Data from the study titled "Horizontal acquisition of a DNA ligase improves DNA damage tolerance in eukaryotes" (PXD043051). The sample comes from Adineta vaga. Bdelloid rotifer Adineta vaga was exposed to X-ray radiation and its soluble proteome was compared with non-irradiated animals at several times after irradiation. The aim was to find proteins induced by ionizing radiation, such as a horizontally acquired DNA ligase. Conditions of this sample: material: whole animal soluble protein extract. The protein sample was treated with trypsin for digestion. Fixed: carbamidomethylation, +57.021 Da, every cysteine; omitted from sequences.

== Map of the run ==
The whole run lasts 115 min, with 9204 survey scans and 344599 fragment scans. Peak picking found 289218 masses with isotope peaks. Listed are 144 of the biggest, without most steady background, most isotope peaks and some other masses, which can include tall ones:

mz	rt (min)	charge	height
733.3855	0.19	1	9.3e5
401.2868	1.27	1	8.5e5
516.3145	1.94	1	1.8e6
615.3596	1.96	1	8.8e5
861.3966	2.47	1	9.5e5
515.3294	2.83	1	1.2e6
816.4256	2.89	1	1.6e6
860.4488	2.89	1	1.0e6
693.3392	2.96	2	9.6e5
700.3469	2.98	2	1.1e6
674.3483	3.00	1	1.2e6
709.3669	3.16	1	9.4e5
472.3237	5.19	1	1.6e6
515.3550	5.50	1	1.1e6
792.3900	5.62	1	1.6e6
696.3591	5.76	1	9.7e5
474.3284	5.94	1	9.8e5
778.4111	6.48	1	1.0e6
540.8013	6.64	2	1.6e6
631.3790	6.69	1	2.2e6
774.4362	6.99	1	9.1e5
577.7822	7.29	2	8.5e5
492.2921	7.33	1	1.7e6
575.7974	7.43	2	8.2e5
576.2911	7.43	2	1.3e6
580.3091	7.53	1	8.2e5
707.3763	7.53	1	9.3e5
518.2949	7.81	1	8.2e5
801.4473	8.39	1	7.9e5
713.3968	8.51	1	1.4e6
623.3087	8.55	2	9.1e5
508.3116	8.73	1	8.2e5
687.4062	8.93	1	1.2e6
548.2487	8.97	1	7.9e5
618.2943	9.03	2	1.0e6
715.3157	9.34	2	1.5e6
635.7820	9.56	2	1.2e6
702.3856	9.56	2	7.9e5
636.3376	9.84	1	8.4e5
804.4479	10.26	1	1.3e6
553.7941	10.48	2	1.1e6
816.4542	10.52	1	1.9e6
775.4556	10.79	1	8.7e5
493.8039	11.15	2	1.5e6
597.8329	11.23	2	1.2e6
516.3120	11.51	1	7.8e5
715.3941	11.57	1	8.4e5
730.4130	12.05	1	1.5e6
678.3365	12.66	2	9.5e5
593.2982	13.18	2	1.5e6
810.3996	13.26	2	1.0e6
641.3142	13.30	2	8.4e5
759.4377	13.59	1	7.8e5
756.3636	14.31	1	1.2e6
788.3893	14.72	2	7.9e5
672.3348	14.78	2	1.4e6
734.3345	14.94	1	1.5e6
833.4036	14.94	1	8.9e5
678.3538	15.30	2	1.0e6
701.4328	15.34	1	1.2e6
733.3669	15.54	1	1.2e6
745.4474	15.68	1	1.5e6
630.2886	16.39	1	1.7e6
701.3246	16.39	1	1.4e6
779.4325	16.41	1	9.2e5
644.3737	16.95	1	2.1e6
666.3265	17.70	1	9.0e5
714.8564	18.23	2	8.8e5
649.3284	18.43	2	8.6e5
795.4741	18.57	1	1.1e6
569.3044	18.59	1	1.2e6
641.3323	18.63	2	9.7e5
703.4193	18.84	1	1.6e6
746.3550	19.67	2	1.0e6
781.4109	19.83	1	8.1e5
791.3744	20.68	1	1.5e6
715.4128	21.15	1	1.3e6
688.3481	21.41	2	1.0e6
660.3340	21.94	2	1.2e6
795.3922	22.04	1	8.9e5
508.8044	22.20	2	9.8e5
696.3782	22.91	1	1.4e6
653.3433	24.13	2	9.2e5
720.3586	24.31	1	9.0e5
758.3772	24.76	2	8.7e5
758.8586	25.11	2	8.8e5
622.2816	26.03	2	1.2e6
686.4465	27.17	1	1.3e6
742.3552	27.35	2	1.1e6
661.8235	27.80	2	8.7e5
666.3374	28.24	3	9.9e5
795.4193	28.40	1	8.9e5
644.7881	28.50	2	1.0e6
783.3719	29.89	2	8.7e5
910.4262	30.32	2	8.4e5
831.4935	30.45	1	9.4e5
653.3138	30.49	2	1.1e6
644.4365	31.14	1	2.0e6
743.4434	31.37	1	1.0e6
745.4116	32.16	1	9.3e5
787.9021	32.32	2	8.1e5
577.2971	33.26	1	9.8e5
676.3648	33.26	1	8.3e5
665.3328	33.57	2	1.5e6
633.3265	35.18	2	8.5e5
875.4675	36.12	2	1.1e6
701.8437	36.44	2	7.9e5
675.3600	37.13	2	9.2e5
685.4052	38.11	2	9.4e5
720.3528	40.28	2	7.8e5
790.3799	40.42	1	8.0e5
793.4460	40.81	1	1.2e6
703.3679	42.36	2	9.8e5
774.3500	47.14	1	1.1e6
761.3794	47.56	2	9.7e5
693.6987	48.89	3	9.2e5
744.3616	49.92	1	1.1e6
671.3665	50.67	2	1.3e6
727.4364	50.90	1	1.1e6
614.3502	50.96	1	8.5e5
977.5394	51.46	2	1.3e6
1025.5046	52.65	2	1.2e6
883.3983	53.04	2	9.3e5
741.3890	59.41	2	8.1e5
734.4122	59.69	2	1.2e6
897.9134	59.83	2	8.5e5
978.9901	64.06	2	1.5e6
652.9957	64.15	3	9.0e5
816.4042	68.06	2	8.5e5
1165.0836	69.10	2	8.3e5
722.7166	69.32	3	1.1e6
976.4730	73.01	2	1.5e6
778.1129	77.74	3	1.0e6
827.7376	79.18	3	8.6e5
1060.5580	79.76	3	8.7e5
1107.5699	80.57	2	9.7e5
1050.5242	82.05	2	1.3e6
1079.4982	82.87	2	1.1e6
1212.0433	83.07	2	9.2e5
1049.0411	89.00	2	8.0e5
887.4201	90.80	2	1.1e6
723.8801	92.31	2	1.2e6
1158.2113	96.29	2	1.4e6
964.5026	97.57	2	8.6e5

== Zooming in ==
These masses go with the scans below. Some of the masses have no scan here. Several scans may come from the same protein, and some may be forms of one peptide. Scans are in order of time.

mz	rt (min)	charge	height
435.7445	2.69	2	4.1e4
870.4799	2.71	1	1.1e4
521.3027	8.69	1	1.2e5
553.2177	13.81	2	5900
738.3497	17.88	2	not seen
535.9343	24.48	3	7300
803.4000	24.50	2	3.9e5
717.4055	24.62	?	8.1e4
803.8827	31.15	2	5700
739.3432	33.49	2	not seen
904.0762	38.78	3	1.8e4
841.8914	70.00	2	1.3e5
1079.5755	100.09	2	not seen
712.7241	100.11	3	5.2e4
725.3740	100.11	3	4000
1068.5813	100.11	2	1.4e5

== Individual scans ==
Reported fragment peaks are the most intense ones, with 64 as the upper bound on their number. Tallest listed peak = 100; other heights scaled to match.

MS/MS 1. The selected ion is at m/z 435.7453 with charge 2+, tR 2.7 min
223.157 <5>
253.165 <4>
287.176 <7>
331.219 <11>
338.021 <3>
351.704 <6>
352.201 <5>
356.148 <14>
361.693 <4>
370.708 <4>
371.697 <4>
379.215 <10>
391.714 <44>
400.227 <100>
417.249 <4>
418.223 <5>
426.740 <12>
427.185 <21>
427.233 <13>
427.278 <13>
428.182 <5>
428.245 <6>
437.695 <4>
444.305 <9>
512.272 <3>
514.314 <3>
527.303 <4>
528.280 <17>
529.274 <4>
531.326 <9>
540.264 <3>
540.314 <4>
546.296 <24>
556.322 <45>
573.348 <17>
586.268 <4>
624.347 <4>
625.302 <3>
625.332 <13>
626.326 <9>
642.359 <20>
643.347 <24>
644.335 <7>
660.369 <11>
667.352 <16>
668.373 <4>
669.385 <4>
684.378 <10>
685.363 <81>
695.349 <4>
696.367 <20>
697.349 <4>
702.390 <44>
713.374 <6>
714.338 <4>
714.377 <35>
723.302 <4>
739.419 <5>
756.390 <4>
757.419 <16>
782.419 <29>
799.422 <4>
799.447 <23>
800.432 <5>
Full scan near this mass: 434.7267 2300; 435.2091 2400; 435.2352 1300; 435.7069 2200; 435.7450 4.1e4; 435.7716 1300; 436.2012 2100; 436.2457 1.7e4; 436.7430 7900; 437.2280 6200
Likeliest peptide: APEEIRR
Confidence: highly likely
Peak identities:
287.176 → y(4)++
331.219 → y(2)
351.704 → y(5)++
356.148 → int. PEE
391.714 → y(6)-NH3++
400.227 → y(6)++
426.740 → precursor-H2O++
427.185 → b(4)
427.233 → precursor-NH3++
427.278 → y(3)-NH3
444.305 → y(3)
512.272 → a(5)
528.280 → int. EEIR
540.264 → b(5)
556.322 → y(4)-NH3
573.348 → y(4)
625.332 → int. PEEIR
668.373 → a(6)
684.378 → y(5)-H2O
685.363 → y(5)-NH3
696.367 → b(6)
702.390 → y(5)
782.419 → y(6)-NH3
799.447 → y(6)

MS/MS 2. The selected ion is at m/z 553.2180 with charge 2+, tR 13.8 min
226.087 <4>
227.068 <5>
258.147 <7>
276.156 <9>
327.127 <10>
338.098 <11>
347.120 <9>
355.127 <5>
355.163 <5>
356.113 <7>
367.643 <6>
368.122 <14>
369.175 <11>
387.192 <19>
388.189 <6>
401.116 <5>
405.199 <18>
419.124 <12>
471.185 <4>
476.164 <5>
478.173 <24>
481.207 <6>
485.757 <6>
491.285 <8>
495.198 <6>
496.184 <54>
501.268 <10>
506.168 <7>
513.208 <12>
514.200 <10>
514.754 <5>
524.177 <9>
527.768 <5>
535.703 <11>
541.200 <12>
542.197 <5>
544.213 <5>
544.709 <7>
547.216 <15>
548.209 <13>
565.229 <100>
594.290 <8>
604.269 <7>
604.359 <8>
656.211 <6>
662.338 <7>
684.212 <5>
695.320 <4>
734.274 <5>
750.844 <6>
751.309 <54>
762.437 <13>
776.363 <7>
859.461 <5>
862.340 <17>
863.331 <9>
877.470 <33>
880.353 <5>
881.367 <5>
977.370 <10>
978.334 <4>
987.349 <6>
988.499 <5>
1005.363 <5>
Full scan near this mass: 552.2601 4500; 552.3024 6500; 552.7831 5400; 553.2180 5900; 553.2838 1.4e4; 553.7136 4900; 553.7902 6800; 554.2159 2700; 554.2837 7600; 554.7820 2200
Likeliest peptide: unassigned

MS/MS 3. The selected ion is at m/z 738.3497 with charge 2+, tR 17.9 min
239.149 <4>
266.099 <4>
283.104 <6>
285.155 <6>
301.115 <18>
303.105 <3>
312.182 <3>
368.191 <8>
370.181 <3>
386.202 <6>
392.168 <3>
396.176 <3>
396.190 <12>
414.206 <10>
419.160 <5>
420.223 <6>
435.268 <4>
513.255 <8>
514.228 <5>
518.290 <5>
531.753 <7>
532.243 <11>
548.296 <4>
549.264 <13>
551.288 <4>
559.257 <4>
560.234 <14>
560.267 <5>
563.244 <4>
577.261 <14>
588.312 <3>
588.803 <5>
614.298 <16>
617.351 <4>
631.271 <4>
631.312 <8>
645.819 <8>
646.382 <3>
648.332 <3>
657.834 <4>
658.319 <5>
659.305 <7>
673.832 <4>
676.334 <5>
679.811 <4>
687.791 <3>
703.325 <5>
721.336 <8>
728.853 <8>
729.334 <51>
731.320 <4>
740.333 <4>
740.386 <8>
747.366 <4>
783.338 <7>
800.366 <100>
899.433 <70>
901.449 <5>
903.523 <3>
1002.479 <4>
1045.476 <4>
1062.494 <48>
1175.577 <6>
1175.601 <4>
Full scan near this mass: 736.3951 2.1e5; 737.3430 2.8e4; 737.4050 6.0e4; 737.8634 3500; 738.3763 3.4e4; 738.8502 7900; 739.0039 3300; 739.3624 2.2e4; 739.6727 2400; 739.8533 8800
Likeliest peptide: EGNLYVADTSNHR
Confidence: almost certain
Peak identities:
283.104 → b(3)-H2O
285.155 → int. GNL
301.115 → b(3)
312.182 → y(2)
386.202 → a(4)
392.168 → y(7)-NH3++
396.190 → b(4)-H2O
414.206 → b(4)
513.255 → y(4)
531.753 → y(9)++
549.264 → a(5)
559.257 → b(5)-H2O
560.234 → b(5)-NH3
577.261 → b(5)
614.298 → y(5)
648.332 → a(6)
658.319 → b(6)-H2O
659.305 → b(6)-NH3
673.832 → y(12)++
676.334 → b(6)
729.334 → y(6)
747.366 → b(7)
783.338 → y(7)-NH3
800.366 → y(7)
899.433 → y(8)
1045.476 → y(9)-NH3
1062.494 → y(9)
1175.577 → y(10)

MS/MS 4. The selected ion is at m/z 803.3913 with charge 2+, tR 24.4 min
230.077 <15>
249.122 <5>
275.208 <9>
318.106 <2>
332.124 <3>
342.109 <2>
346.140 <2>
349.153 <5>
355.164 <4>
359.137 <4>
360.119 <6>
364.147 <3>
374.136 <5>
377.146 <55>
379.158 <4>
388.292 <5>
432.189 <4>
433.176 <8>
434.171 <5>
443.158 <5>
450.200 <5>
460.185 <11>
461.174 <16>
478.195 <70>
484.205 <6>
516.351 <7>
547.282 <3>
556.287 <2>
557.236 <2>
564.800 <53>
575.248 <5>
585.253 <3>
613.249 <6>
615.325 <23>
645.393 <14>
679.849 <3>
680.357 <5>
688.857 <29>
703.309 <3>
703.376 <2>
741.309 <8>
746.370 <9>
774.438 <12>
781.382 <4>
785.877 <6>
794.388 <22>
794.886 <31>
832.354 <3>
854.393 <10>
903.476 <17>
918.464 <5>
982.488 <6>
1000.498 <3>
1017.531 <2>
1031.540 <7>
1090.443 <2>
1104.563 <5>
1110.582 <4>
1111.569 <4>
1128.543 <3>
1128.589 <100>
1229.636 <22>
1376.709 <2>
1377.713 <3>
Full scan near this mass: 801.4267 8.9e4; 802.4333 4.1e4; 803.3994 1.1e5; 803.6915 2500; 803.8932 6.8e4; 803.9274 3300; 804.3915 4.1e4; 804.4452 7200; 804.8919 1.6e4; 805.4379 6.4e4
Likeliest peptide: NDFTPQEEEQIKK
Confidence: almost certain
Peak identities:
230.077 → b(2)
249.122 → int. FT
275.208 → y(2)
349.153 → a(3)
355.164 → int. PQE
359.137 → b(3)-H2O
360.119 → b(3)-NH3
377.146 → b(3)
388.292 → y(3)
450.200 → a(4)
460.185 → b(4)-H2O
478.195 → b(4)
484.205 → int. PQEE
516.351 → y(4)
556.287 → y(9)-NH3++
557.236 → b(5)-H2O
564.800 → y(9)++
575.248 → b(5)
613.249 → int. PQEEE
615.325 → y(10)++
645.393 → y(5)
679.849 → y(11)-H2O++
688.857 → y(11)++
703.309 → b(6)
741.309 → int. PQEEEQ
746.370 → y(12)++
774.438 → y(6)
794.388 → precursor-H2O++
794.886 → precursor-NH3++
832.354 → b(7)
903.476 → y(7)
1031.540 → y(8)
1090.443 → b(9)
1110.582 → y(9)-H2O
1111.569 → y(9)-NH3
1128.589 → y(9)
1229.636 → y(10)
1376.709 → y(11)
1377.713 → y(11) isotope

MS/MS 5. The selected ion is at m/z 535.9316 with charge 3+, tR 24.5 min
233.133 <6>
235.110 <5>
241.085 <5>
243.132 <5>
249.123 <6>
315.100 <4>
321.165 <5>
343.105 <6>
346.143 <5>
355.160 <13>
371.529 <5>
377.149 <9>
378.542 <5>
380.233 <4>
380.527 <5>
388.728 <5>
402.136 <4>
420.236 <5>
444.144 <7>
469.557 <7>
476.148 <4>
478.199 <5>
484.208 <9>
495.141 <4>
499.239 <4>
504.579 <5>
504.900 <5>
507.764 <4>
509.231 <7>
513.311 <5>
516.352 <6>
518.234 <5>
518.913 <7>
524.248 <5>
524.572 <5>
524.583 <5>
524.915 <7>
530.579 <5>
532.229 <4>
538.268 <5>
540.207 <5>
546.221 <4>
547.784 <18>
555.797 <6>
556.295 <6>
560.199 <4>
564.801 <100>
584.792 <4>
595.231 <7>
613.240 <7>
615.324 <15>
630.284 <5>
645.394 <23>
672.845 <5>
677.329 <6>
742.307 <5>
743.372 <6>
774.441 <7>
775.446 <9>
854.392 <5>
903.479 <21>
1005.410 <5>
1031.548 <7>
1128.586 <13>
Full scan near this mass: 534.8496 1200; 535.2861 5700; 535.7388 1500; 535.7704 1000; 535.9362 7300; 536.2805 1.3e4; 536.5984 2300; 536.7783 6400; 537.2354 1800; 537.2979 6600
Same neutral mass as scan 4, in a different charge state and at about the same time. Recurring here: that scan's y(4), y(5), y(6), y(7), y(8), y(9), y(9)++ and y(10)++.
Likeliest peptide: NDFTPQEEEQIKK
Confidence: almost certain
Peak identities:
249.123 → int. FT
355.160 → int. PQE
377.149 → b(3)
478.199 → b(4)
484.208 → int. PQEE
507.764 → y(8)-NH3++
516.352 → y(4)
555.797 → y(9)-H2O++
556.295 → y(9)-NH3++
564.801 → y(9)++
615.324 → y(10)++
645.394 → y(5)
774.441 → y(6)
903.479 → y(7)
1031.548 → y(8)
1128.586 → y(9)

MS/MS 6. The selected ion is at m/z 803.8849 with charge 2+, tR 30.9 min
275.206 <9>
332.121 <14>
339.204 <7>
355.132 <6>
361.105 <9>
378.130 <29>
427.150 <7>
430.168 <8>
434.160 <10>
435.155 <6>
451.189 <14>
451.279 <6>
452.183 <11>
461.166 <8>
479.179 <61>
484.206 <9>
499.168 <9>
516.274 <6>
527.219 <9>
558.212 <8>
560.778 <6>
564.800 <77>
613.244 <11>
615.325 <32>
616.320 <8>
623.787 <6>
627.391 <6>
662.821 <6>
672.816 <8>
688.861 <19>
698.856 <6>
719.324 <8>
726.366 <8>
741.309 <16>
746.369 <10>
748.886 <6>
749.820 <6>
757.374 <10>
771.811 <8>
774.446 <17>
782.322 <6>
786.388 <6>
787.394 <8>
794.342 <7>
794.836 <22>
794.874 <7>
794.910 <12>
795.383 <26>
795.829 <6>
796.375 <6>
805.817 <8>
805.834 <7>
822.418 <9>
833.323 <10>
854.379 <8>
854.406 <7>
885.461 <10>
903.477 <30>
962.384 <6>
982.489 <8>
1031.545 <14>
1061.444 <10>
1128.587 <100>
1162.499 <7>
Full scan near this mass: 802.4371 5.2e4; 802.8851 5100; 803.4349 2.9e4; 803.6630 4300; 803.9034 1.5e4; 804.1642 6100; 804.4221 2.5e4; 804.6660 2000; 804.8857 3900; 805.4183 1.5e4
Relative to scan 5, this peptide measures about 0.98 Da heavier. Recurring here: that scan's y(6), y(7), y(8), y(9), y(9)++ and y(10)++. Shifted by that mass: scan 5's b(3) to 378.130, b(4) to 479.179.
Likeliest peptide: N(deam)DFTPQEEEQIKK
Confidence: almost certain
Peak identities:
275.206 → y(2)
361.105 → b(3)-NH3
378.130 → b(3)
461.166 → b(4)-H2O
479.179 → b(4)
484.206 → int. PQEE
516.274 → y(8)++
558.212 → b(5)-H2O
564.800 → y(9)++
613.244 → int. PQEEE
615.325 → y(10)++
627.391 → y(5)-H2O
688.861 → y(11)++
741.309 → int. PQEEEQ
746.369 → y(12)++
774.446 → y(6)
794.874 → precursor-H2O++
795.383 → precursor-NH3++
833.323 → b(7)
885.461 → y(7)-H2O
903.477 → y(7)
962.384 → b(8)
1031.545 → y(8)
1128.587 → y(9)

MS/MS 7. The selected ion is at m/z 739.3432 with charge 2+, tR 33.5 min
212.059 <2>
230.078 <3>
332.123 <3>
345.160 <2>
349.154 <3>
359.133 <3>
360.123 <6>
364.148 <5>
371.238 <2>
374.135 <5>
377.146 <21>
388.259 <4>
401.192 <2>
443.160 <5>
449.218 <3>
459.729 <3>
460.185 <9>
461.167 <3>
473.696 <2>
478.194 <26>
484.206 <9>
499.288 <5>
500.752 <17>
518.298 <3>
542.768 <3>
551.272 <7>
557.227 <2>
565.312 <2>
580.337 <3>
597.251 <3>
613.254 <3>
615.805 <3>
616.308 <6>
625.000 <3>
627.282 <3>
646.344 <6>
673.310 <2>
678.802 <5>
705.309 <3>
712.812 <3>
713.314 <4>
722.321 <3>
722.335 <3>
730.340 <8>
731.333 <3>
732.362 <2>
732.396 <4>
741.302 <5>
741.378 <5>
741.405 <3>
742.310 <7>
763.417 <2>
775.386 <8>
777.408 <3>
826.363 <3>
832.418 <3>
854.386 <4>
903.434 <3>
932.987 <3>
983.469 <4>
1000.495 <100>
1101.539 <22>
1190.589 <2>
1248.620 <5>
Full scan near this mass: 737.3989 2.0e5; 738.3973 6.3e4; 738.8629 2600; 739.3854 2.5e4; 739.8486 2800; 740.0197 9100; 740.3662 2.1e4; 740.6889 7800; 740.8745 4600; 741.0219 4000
Relative to scan 4, the neutral mass is about 128.10 Da lighter. Shared peaks include that scan's b(2), b(3) and b(4). Shifted by that mass: scan 4's y(4) to 388.259 (y(3) here), y(6) to 646.344 (y(5) here), y(7) to 775.386 (y(6) here), y(8) to 903.434 (y(7) here), y(9) to 1000.495 (y(8) here).
Likeliest peptide: NDFTPQEEEQIK
Confidence: almost certain
Peak identities:
230.078 → b(2)
349.154 → a(3)
359.133 → b(3)-H2O
360.123 → b(3)-NH3
364.148 → int. DFT
377.146 → b(3)
388.259 → y(3)
460.185 → b(4)-H2O
461.167 → b(4)-NH3
478.194 → b(4)
484.206 → int. PQEE
499.288 → y(4)-H2O
500.752 → y(8)++
542.768 → y(9)-NH3++
551.272 → y(9)++
557.227 → b(5)-H2O
615.805 → y(10)-H2O++
646.344 → y(5)
673.310 → y(11)-H2O++
730.340 → precursor-H2O++
741.302 → int. PQEEEQ
775.386 → y(6)
903.434 → y(7)
983.469 → y(8)-NH3
1000.495 → y(8)
1101.539 → y(9)
1248.620 → y(10)

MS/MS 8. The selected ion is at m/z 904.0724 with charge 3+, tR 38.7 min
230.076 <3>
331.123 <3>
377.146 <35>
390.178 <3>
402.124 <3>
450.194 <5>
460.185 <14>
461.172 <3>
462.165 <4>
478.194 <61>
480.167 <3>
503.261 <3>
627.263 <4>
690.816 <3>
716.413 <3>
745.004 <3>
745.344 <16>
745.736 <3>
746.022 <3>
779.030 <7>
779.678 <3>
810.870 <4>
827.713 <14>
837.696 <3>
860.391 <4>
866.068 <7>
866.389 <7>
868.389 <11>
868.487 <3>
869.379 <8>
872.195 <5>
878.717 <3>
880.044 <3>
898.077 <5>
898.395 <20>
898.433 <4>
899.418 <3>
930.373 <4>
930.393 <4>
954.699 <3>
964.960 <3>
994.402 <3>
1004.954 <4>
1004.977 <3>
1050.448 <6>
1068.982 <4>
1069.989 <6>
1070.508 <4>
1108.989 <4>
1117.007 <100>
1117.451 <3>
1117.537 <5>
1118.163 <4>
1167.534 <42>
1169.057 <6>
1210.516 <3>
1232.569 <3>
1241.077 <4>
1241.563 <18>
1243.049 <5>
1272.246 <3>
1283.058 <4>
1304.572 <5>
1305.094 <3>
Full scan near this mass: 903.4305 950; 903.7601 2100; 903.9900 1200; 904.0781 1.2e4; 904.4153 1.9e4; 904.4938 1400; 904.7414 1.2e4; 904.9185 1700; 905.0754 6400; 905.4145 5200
Relative to scan 5, this peptide measures about 1104.42 Da heavier. Shared peaks include scan 5's b(3) and b(4). Moved by the same mass, divided by the ion's charge: scan 5's y(9)++ to 1117.007 (y(17)++ here), y(10)++ to 1167.534 (y(18)++ here).
Likeliest peptide: NDFTPQEEEQIKKENEWCEEK
Confidence: about even
Peak identities:
230.076 → b(2)
377.146 → b(3)
460.185 → b(4)-H2O
461.172 → b(4)-NH3
478.194 → b(4)
827.713 → y(19)+++
898.077 → precursor-H2O+++
898.395 → precursor-NH3+++
994.402 → y(7)
1117.007 → y(17)++
1167.534 → y(18)++
1241.077 → y(19)++

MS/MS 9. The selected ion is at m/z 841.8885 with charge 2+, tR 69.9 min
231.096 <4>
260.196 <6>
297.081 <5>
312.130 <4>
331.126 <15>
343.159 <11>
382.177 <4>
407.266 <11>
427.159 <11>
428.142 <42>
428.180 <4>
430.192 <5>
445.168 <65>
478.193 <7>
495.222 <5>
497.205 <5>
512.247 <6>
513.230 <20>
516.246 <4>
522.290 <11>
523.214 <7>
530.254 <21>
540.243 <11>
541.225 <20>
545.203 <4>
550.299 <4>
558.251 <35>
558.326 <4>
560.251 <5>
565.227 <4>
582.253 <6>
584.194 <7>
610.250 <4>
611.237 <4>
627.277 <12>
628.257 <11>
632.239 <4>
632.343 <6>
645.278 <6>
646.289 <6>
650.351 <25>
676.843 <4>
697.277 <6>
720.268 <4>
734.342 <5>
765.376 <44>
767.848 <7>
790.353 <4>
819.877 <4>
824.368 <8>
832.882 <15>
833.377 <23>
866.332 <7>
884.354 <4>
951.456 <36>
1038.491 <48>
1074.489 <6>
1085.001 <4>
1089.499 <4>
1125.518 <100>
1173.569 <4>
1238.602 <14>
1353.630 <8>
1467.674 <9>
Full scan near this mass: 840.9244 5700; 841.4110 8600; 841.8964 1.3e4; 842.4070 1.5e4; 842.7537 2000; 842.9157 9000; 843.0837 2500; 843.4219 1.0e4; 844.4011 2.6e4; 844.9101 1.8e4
Likeliest peptide: NTNDISSWDQDFLK
Confidence: almost certain
Peak identities:
260.196 → y(2)
312.130 → b(3)-H2O
331.126 → int. TND
343.159 → int. NDI
407.266 → y(3)
427.159 → b(4)-H2O
428.142 → b(4)-NH3
430.192 → int. NDIS
445.168 → b(4)
522.290 → y(4)
530.254 → a(5)
540.243 → b(5)-H2O
541.225 → b(5)-NH3
558.251 → b(5)
627.277 → b(6)-H2O
628.257 → b(6)-NH3
632.343 → y(5)-H2O
645.278 → b(6)
650.351 → y(5)
734.342 → y(12)++
765.376 → y(6)
832.882 → precursor-H2O++
833.377 → precursor-NH3++
951.456 → y(7)
1038.491 → y(8)
1125.518 → y(9)
1238.602 → y(10)
1353.630 → y(11)
1467.674 → y(12)

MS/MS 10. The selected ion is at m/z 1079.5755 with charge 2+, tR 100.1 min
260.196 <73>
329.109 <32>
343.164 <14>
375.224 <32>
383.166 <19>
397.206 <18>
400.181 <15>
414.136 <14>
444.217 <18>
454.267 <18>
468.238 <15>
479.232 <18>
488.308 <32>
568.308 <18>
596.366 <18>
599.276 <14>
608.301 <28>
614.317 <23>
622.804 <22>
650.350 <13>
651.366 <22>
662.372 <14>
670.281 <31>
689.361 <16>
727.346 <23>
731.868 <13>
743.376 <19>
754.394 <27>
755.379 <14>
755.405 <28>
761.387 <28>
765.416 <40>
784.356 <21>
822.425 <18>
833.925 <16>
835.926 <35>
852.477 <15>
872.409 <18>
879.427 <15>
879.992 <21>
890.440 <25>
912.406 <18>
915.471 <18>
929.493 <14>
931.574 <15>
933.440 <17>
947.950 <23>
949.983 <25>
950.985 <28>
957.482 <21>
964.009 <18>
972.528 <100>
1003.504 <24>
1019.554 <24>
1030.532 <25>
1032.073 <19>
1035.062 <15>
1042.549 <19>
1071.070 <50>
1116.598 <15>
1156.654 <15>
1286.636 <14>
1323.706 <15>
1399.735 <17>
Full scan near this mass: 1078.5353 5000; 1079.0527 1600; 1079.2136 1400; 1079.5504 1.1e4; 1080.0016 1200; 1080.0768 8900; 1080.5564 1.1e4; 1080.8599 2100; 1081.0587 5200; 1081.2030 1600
Likeliest peptide: unknown

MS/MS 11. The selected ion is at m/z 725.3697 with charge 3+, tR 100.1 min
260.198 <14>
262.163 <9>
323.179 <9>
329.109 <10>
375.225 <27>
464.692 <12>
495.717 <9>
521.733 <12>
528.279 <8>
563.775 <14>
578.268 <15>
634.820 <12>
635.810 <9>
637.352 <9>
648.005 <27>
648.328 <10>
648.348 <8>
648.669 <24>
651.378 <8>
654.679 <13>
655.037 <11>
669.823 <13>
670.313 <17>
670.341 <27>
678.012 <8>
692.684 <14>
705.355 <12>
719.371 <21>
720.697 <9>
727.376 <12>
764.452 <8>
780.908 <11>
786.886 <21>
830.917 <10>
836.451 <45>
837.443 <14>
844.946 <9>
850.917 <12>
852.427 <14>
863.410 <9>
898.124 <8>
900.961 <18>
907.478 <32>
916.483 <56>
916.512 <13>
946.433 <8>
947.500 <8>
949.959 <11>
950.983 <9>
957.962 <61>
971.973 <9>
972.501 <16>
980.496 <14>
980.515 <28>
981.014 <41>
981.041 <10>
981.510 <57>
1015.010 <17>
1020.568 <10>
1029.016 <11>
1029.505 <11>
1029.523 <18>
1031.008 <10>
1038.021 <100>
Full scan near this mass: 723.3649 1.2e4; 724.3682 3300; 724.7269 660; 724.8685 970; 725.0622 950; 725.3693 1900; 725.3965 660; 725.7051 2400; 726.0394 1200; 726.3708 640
Likeliest peptide: VDQGTLFELILAANYLDIK with a calcium ion in place of two protons (+37.947 Da) (unlocalised)
Confidence: highly likely
Peak identities:
260.198 → y(2)
375.225 → y(3)
651.378 → y(5)
719.371 → precursor-H2O+++
780.908 → y(13)++
836.451 → y(7)
837.443 → y(14)++
907.478 → y(8)
916.483 → y(16)++
980.515 → y(17)++
981.014 → y(17)++ isotope
981.510 → y(17)++ 2nd isotope
1020.568 → y(9)
1029.016 → y(18)-H2O++
1029.505 → y(18)-NH3++
1029.523 → y(18)-H2O++ isotope
1038.021 → y(18)++

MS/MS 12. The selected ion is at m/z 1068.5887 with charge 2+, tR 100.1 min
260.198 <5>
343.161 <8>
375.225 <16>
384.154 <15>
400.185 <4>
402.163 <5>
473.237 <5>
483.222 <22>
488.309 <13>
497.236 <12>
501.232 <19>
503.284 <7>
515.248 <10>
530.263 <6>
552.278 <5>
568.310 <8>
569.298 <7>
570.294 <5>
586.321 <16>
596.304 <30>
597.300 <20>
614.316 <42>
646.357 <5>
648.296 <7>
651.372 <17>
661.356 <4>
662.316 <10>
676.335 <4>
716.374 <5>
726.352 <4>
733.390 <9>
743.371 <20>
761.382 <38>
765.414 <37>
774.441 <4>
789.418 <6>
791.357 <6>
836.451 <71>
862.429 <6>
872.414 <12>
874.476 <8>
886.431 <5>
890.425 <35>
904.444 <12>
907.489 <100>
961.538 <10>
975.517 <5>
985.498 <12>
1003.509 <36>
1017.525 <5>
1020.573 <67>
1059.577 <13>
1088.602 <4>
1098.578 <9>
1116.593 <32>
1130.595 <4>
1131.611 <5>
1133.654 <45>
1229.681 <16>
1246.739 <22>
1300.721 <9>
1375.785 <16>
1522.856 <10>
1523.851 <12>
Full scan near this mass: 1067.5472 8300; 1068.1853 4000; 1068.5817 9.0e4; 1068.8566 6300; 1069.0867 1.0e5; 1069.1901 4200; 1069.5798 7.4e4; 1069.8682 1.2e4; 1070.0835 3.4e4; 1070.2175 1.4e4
Compared with scan 11, this peptide measures about 37.92 Da lighter. Recurring here: scan 11's y(2), y(3), y(5), y(7), y(8) and y(9). Moved by the same mass, divided by the ion's charge: that scan's y(17)++ to 961.538.
Likeliest peptide: VDQGTLFELILAANYLDIK
Confidence: almost certain
Peak identities:
260.198 → y(2)
343.161 → b(3)
375.225 → y(3)
400.185 → b(4)
402.163 → int. DQGT
473.237 → a(5)
483.222 → b(5)-H2O
488.309 → y(4)
501.232 → b(5)
503.284 → int. LFEL
586.321 → a(6)
596.304 → b(6)-H2O
614.316 → b(6)
651.372 → y(5)
733.390 → a(7)
743.371 → b(7)-H2O
761.382 → b(7)
765.414 → y(6)
836.451 → y(7)
862.429 → a(8)
872.414 → b(8)-H2O
890.425 → b(8)
907.489 → y(8)
961.538 → y(17)++
975.517 → a(9)
985.498 → b(9)-H2O
1003.509 → b(9)
1020.573 → y(9)
1059.577 → precursor-H2O++
1088.602 → a(10)
1098.578 → b(10)-H2O
1116.593 → b(10)
1133.654 → y(10)
1229.681 → b(11)
1246.739 → y(11)
1300.721 → b(12)
1375.785 → y(12)
1522.856 → y(13)
1523.851 → y(13) isotope

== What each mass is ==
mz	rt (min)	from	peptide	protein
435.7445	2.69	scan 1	APEEIRR	S-phase kinase-associated protein 1 (A0A813SWI9)
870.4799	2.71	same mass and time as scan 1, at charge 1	APEEIRR	S-phase kinase-associated protein 1 (A0A813SWI9)
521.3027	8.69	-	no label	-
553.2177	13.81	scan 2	no label	-
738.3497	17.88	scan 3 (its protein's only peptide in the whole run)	EGNLYVADTSNHR	Potassium channel tetramerisation-type BTB domain-containing protein (A0A814UDP0) (rests on one peptide)
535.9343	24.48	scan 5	NDFTPQEEEQIKK	S-phase kinase-associated protein 1 (A0A813SWI9)
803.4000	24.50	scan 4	NDFTPQEEEQIKK	S-phase kinase-associated protein 1 (A0A813SWI9)
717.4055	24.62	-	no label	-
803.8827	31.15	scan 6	N(deam)DFTPQEEEQIKK	S-phase kinase-associated protein 1 (A0A813SWI9)
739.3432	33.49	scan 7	NDFTPQEEEQIK	S-phase kinase-associated protein 1 (A0A813SWI9)
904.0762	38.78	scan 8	NDFTPQEEEQIKKENEWCEEK (uncertain)	S-phase kinase-associated protein 1 (A0A813SWI9), if the peptide is right
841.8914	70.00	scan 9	NTNDISSWDQDFLK	S-phase kinase-associated protein 1 (A0A813SWI9)
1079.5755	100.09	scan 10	no label	-
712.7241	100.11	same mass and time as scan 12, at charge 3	VDQGTLFELILAANYLDIK	S-phase kinase-associated protein 1 (A0A813SWI9)
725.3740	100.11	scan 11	VDQGTLFELILAANYLDIK plus a calcium ion in place of two protons (+37.947 Da), site not determined	S-phase kinase-associated protein 1 (A0A813SWI9)
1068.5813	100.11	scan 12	VDQGTLFELILAANYLDIK	S-phase kinase-associated protein 1 (A0A813SWI9)

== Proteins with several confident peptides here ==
- Scans 1, 4, 5, 6, 7, 9, 11 and 12: 5 peptides of S-phase kinase-associated protein 1 (BJG266_LOCUS11965, A0A813SWI9, Adineta steineri). These scans cover residues 81-113, 131-137 and 143-155 of its 163 residues. Scan 8 may belong here too.